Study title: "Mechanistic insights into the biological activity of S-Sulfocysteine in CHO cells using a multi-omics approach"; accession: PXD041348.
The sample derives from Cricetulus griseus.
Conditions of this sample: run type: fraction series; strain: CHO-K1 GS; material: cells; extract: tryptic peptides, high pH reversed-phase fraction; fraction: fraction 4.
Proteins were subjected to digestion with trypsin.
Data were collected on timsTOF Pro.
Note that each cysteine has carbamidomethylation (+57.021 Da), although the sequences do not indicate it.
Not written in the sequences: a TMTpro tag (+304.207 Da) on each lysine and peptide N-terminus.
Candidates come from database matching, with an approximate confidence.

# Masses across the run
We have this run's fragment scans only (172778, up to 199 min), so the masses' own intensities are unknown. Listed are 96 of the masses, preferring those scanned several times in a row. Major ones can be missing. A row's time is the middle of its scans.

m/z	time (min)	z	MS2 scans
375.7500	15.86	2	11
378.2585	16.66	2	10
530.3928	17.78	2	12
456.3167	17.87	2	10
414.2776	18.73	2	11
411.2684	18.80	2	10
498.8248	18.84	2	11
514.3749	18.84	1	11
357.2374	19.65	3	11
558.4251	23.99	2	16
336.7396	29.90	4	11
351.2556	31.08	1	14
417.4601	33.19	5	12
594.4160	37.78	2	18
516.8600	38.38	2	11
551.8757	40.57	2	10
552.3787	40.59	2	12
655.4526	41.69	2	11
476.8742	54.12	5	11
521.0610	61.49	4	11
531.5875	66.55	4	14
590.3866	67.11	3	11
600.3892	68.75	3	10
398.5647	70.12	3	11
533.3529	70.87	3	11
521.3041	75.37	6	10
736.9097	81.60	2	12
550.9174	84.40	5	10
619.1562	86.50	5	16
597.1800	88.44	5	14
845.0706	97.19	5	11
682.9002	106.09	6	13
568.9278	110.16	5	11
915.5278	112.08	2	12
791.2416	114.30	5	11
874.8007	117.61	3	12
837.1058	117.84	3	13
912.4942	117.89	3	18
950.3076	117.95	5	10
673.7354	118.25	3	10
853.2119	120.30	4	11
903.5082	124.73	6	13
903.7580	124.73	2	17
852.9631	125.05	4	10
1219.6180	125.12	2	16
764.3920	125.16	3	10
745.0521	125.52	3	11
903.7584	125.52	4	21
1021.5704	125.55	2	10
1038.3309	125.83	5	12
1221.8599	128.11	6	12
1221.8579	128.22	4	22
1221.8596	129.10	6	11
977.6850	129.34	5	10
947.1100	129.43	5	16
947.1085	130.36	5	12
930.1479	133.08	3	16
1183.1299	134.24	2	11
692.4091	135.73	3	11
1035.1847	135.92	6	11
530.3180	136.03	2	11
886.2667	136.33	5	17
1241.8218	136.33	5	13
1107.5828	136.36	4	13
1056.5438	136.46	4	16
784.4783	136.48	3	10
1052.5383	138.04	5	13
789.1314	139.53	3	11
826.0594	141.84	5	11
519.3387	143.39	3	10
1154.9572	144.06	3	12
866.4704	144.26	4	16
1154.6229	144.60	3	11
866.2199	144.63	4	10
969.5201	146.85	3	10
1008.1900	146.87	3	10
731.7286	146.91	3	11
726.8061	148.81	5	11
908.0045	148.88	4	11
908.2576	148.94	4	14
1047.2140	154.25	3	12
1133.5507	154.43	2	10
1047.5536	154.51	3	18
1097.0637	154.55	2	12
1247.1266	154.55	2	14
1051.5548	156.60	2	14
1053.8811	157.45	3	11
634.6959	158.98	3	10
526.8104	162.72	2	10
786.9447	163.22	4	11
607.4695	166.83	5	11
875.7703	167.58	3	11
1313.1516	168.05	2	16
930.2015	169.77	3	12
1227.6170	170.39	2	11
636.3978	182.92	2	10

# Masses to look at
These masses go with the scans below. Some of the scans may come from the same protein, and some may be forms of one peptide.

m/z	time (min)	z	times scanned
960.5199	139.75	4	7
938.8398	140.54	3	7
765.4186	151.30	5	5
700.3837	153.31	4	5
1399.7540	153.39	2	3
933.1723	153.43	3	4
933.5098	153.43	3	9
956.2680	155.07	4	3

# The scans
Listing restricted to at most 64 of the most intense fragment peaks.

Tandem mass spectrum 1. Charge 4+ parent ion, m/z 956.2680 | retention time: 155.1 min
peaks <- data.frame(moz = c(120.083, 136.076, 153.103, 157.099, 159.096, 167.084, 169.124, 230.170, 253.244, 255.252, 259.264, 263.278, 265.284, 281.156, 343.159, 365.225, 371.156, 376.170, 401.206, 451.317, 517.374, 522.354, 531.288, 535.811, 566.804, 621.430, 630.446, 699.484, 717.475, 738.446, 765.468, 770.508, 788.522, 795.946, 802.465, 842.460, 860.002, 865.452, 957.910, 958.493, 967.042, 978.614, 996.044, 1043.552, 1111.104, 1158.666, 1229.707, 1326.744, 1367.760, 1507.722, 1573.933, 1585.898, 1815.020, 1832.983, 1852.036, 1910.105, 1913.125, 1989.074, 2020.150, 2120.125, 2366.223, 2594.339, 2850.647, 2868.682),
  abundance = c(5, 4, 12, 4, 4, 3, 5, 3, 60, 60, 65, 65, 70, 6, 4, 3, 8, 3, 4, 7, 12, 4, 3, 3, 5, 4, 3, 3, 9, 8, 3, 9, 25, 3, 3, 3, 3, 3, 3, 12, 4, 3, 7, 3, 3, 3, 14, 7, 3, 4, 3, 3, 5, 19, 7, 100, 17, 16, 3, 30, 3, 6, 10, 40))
Fragment ions: -
Putative IDs: none found

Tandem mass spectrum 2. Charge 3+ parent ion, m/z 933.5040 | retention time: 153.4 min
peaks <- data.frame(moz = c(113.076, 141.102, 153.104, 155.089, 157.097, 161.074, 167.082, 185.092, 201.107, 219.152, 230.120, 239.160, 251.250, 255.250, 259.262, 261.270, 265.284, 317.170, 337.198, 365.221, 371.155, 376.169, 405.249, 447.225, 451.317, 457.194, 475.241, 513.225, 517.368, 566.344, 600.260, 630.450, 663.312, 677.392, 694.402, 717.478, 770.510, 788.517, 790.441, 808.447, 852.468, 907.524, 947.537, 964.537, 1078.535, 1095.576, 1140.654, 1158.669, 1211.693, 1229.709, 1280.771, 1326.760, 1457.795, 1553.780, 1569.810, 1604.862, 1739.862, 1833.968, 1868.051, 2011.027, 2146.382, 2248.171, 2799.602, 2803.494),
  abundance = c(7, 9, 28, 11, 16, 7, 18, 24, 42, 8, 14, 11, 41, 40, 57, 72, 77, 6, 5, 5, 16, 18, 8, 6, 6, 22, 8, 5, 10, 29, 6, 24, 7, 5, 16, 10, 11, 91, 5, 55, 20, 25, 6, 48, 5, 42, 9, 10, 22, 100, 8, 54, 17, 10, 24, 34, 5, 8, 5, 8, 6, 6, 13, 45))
Fragment ions:
157.097 → int. GV
167.082 → int. PS-H2O
185.092 → int. PS
371.155 → int. PSAD
376.169 → int. PMF
451.317 → y1
517.368 → b2
566.344 → y2
630.450 → b3
694.402 → y3
717.478 → b4
770.510 → b5-H2O
788.517 → b5
790.441 → y4-H2O
808.447 → y4
907.524 → y5
964.537 → y6
1078.535 → y7-NH3
1095.576 → y7
1140.654 → b9-H2O
1158.669 → b9
1211.693 → b10-H2O
1229.709 → b10
1326.760 → b11
1457.795 → b12
1569.810 → y11
1604.862 → b13
Putative IDs:
1. VIISAPSADAPMFVMGVNQDK, near certain, 99%

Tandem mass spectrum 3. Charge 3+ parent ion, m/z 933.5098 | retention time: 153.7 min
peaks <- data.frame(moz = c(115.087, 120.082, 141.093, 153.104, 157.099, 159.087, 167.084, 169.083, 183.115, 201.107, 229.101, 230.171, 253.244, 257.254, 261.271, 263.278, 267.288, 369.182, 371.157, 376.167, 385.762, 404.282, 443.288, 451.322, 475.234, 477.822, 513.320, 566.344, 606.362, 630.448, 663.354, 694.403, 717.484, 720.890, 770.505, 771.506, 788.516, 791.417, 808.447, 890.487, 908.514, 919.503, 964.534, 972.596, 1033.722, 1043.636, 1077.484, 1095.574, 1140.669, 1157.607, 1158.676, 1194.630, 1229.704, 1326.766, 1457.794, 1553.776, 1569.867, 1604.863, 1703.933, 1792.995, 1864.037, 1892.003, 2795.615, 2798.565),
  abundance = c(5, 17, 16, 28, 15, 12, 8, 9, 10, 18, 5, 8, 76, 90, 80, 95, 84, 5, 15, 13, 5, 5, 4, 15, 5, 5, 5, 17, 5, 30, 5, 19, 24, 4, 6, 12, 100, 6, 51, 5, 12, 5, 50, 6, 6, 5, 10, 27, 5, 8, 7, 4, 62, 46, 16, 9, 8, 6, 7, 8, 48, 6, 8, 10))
The same precursor as scan 2 and at about the same time. Recurring here: that scan's b12, b13, y1, y2, y3, y4, y6 and y7.
Fragment ions:
120.082 → Imm-F
201.107 → int. PM-CO
229.101 → int. PM
371.157 → int. PSAD
376.167 → int. PMF
404.282 → b1
451.322 → y1
475.234 → int. PMFV
566.344 → y2
630.448 → b3
694.403 → y3
717.484 → b4
770.505 → b5-H2O
788.516 → b5
791.417 → y4-NH3
808.447 → y4
890.487 → y5-NH3
964.534 → y6
972.596 → b7
1043.636 → b8
1095.574 → y7
1158.676 → b9
1194.630 → y8
1229.704 → b10
1326.766 → b11
1457.794 → b12
1604.863 → b13
1703.933 → b14
1892.003 → b16
Putative IDs:
1. VIISAPSADAPMFVMGVNQDK, near certain, 99%

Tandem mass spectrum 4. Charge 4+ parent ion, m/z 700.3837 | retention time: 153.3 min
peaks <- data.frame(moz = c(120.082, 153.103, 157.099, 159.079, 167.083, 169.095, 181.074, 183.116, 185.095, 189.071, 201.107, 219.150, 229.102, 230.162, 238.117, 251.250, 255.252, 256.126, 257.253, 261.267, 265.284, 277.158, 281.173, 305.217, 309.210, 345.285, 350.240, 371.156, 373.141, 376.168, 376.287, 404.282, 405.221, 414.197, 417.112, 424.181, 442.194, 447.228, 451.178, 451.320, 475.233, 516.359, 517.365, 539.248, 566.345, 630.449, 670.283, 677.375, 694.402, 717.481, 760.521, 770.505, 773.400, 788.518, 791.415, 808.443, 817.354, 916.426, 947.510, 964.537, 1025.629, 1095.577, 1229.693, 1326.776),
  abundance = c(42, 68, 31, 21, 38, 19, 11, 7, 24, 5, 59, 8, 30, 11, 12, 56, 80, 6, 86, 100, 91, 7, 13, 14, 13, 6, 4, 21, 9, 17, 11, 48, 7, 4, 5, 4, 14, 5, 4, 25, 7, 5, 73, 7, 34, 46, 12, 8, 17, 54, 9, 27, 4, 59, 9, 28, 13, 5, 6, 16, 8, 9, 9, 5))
The same neutral mass as scan 3, in a different charge state and at about the same time. Recurring here: scan 3's b5, b10, y1, y2, y3, y4, y6 and y7.
Fragment ions:
120.082 → Imm-F
238.117 → int. SAP-H2O
256.126 → int. SAP
371.156 → int. PSAD
376.168 → int. PMF
376.287 → a1
404.282 → b1
442.194 → int. PSADA
451.320 → y1
475.233 → int. PMFV
517.365 → b2
539.248 → int. PSADAP
566.345 → y2
630.449 → b3
677.375 → y3-NH3
694.402 → y3
717.481 → b4
760.521 → a5
770.505 → b5-H2O
788.518 → b5
791.415 → y4-NH3
808.443 → y4
947.510 → y6-NH3
964.537 → y6
1025.629 → b8-H2O
1095.577 → y7
1229.693 → b10
Putative IDs:
1. VIISAPSADAPMFVMGVNQDK, near certain, 99%

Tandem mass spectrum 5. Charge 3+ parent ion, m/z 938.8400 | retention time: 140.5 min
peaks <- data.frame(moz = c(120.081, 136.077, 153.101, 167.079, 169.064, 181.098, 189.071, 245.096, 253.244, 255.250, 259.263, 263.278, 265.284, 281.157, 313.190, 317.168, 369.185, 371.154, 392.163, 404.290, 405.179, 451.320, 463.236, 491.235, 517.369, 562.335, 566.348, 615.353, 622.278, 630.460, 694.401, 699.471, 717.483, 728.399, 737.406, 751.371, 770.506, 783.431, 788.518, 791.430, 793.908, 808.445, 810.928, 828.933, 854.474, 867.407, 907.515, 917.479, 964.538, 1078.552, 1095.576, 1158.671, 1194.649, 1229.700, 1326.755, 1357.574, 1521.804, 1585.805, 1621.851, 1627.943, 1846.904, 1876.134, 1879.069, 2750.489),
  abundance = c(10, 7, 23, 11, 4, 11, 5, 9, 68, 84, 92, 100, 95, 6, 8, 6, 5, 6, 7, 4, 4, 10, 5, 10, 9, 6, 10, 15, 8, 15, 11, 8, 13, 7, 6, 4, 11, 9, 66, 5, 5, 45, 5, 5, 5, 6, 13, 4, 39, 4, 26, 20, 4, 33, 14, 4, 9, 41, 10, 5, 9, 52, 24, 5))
Relative to scan 3, this peptide measures about 15.99 Da heavier. Recurring here: that scan's b11, y1, y2, y3, y4, y6, y7 and y8.
Fragment ions:
120.081 → Imm-F
371.154 → int. PSAD
392.163 → int. PM[Oxidation]F
404.290 → b1
451.320 → y1
491.235 → int. PM[Oxidation]FV
517.369 → b2
566.348 → y2
630.460 → b3
694.401 → y3
699.471 → b4-H2O
717.483 → b4
770.506 → b5-H2O
788.518 → b5
791.430 → y4-NH3
808.445 → y4
828.933 → y12++
907.515 → y5
964.538 → y6
1078.552 → y7-NH3
1095.576 → y7
1158.671 → b9
1194.649 → y8
1229.700 → b10
1326.755 → b11
1521.804 → y11-CH4SO
1585.805 → y11
Putative IDs:
1. VIISAPSADAPM[Oxidation]FVMGVNQDK, near certain, 99%

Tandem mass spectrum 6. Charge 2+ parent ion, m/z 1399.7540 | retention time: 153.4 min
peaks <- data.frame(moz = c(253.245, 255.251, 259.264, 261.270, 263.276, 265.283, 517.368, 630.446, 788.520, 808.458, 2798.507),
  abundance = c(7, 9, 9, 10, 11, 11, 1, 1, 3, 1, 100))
The same neutral mass as scan 2, at another charge and at about the same time. The peaks in common include that scan's b2, b3, b5 and y4.
Fragment ions:
517.368 → b2
630.446 → b3
788.520 → b5
808.458 → y4
2798.507 → prec
Putative IDs:
1. VIISAPSADAPMFVMGVNQDK, toss-up, 60%

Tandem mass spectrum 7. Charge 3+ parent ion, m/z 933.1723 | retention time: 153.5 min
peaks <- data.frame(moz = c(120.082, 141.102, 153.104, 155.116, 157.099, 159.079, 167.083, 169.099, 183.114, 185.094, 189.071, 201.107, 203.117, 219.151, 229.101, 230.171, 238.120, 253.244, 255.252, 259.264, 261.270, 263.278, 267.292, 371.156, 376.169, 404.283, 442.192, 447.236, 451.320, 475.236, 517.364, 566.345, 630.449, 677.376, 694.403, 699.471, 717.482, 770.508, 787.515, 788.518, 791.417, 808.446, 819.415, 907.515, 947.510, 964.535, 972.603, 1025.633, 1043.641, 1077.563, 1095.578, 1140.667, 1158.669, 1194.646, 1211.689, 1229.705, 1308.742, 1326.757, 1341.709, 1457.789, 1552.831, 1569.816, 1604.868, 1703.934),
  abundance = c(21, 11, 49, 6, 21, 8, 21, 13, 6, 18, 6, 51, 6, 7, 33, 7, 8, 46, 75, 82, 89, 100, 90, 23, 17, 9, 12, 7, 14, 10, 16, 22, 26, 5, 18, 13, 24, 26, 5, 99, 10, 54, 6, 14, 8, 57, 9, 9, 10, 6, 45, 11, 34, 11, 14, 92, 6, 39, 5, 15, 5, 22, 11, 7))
Fragment ions: -
Putative IDs: not identified

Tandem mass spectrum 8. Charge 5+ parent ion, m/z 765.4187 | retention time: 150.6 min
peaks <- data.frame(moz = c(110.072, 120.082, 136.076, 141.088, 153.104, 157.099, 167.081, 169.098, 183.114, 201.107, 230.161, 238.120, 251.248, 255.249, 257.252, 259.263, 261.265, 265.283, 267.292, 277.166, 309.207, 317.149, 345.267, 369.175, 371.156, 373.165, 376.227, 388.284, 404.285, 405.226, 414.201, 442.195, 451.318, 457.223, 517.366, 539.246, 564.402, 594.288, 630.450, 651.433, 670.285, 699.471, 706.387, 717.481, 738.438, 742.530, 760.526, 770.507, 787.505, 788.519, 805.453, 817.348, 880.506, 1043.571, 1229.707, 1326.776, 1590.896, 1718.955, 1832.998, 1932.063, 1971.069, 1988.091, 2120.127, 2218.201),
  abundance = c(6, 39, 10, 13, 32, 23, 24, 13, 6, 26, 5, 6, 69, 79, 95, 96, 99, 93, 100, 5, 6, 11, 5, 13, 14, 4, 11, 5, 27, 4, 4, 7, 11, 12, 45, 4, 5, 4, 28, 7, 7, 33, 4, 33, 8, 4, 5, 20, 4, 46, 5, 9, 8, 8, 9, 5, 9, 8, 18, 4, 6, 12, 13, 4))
Against scan 3, the neutral mass is about 1024.55 Da heavier. The peaks in common include scan 3's b1, b3, b4, b5, b10 and y1. Shifted by that mass: that scan's y2 to 1590.896 (y8 here), y3 to 1718.955 (y9 here), y4 to 1832.998 (y10 here), y7 to 2120.127 (y13 here).
Fragment ions:
120.082 → Imm-F
136.076 → Imm-Y
371.156 → int. PSAD
404.285 → b1
442.195 → int. PSADA
451.318 → y1
517.366 → b2
539.246 → int. PSADAP
564.402 → y2
630.450 → b3
651.433 → y3
699.471 → b4-H2O
717.481 → b4
738.438 → y7++
760.526 → a5
770.507 → b5-H2O
788.519 → b5
880.506 → y5
1043.571 → y6
1229.707 → b10
1590.896 → y8
1718.955 → y9
1832.998 → y10
1932.063 → y11
1971.069 → y12-H2O
2120.127 → y13
Putative IDs:
1. VIISAPSADAPMFVMGVNQDKYDNSLK, near certain, 99%

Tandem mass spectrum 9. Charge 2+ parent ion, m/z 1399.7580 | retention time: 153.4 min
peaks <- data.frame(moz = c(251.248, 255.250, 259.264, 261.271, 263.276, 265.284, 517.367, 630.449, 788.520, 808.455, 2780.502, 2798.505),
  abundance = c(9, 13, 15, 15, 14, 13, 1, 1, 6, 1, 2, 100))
The same neutral mass as scan 4, at another charge and at about the same time. Shared peaks include scan 4's b2, b3, b5 and y4.
Fragment ions:
517.367 → b2
630.449 → b3
788.520 → b5
808.455 → y4
2798.505 → prec
Putative IDs:
1. VIISAPSADAPMFVMGVNQDK, toss-up, 60%

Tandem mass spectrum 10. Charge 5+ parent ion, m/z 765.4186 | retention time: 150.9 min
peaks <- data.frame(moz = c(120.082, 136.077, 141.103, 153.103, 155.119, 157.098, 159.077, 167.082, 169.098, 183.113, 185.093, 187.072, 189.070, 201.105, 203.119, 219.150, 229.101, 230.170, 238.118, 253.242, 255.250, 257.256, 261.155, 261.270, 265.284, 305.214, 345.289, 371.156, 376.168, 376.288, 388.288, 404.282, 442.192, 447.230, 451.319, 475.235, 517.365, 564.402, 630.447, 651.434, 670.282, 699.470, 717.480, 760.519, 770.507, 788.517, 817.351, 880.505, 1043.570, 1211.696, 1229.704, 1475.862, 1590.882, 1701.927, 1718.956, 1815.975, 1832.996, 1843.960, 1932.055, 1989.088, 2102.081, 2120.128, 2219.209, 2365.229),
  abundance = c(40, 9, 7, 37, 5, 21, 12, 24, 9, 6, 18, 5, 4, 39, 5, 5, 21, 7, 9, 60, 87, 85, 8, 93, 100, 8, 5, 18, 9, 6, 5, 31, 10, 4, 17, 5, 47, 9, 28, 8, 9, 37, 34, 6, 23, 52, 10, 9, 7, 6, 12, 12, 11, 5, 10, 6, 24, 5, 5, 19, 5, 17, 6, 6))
Same precursor as scan 8 and at about the same time. The peaks in common include scan 8's y3, y5, y6, y8, y9, y10, y11 and y13.
Fragment ions:
120.082 → Imm-F
136.077 → Imm-Y
305.214 → cleaved tag
371.156 → int. PSAD
376.168 → int. PMF
376.288 → a1
404.282 → b1
442.192 → int. PSADA
451.319 → y1
475.235 → int. PMFV
517.365 → b2
564.402 → y2
630.447 → b3
651.434 → y3
699.470 → b4-H2O
717.480 → b4
760.519 → a5
770.507 → b5-H2O
788.517 → b5
880.505 → y5
1043.570 → y6
1211.696 → b10-H2O
1229.704 → b10
1475.862 → y7
1590.882 → y8
1701.927 → y9-NH3
1718.956 → y9
1815.975 → y10-NH3
1832.996 → y10
1932.055 → y11
1989.088 → y12
2120.128 → y13
2219.209 → y14
Putative IDs:
1. VIISAPSADAPMFVMGVNQDKYDNSLK, near certain, 99%

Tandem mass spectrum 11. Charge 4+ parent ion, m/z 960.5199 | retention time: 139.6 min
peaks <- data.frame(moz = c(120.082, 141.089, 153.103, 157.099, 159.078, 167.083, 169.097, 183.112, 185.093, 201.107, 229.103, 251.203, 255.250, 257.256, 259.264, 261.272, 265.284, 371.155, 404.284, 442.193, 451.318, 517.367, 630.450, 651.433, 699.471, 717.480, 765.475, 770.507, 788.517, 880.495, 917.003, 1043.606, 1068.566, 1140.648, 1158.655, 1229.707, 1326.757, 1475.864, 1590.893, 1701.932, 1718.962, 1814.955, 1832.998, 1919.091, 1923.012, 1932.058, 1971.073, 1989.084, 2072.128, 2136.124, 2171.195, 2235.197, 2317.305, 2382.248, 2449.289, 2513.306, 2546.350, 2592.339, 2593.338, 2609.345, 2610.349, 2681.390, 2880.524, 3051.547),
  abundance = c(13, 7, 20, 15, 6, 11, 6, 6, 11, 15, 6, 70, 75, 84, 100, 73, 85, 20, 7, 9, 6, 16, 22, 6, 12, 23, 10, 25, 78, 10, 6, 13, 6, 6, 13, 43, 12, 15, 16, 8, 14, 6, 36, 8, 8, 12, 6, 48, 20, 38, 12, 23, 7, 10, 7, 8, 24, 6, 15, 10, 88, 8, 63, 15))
Compared with scan 8, the neutral mass is about 15.99 Da heavier. Shared peaks include scan 8's b10, y1, y3, y5, y8, y9, y10 and y11. Moved by the same mass: scan 8's y13 to 2136.124.
Fragment ions:
120.082 → Imm-F
159.078 → int. SA
167.083 → int. PS-H2O
169.097 → int. AP
185.093 → int. PS
371.155 → int. PSAD
404.284 → b1
442.193 → int. PSADA
451.318 → y1
517.367 → b2
630.450 → b3
651.433 → y3
699.471 → b4-H2O
717.480 → b4
765.475 → y4
770.507 → b5-H2O
788.517 → b5
880.495 → y5
917.003 → y10++
1068.566 → y13++
1140.648 → b9-H2O
1158.655 → b9
1229.707 → b10
1326.757 → b11
1475.864 → y7
1590.893 → y8
1701.932 → y9-NH3
1718.962 → y9
1832.998 → y10
1932.058 → y11
1971.073 → y12-H2O
1989.084 → y12
2072.128 → y13-CH4SO
2136.124 → y13
2171.195 → y14-CH4SO
2235.197 → y14
2382.248 → y15
2449.289 → y16-CH4SO
2513.306 → y16
2546.350 → y17-CH4SO
2592.339 → y17-H2O
2593.338 → y17-NH3
2610.349 → y17
2681.390 → y18
3051.547 → y22
Putative IDs:
1. VIISAPSADAPMFVM[Oxidation]GVNQDKYDNSLK, near certain, 98%

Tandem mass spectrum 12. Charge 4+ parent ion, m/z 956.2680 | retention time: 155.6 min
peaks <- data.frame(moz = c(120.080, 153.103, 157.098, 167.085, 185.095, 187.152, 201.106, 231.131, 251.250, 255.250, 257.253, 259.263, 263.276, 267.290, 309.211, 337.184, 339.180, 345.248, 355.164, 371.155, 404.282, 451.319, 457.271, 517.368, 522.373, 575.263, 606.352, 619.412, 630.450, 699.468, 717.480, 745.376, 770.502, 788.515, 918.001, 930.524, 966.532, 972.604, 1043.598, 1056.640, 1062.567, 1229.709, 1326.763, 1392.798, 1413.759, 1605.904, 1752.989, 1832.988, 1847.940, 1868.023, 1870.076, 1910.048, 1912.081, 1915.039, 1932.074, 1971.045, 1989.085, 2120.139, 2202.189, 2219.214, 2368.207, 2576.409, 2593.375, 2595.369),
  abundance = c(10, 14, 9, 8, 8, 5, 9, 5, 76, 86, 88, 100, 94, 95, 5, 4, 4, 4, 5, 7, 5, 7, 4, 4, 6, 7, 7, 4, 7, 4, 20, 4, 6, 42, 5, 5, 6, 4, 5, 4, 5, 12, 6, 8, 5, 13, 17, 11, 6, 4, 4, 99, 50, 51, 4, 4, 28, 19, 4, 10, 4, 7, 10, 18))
Fragment ions: -
Putative IDs: no peptide assigned

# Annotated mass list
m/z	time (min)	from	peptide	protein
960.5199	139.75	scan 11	VIISAPSADAPMFVM[Oxidation]GVNQDKYDNSLK	GAPDH
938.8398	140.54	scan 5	VIISAPSADAPM[Oxidation]FVMGVNQDK	GAPDH
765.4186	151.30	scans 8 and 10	VIISAPSADAPMFVMGVNQDKYDNSLK	GAPDH
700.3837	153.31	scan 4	VIISAPSADAPMFVMGVNQDK	GAPDH
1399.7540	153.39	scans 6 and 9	VIISAPSADAPMFVMGVNQDK (uncertain)	GAPDH, if the peptide is right
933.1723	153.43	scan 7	unlabelled	-
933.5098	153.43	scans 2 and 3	VIISAPSADAPMFVMGVNQDK	GAPDH
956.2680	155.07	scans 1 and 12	unlabelled	-

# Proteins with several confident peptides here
- Scans 2, 3, 4, 5, 8, 10 and 11: 2 peptides of Glyceraldehyde-3-phosphate dehydrogenase (GAPDH, P17244). These scans cover residues 117-143 of its 333 residues. Scans 6 and 9 may belong here too.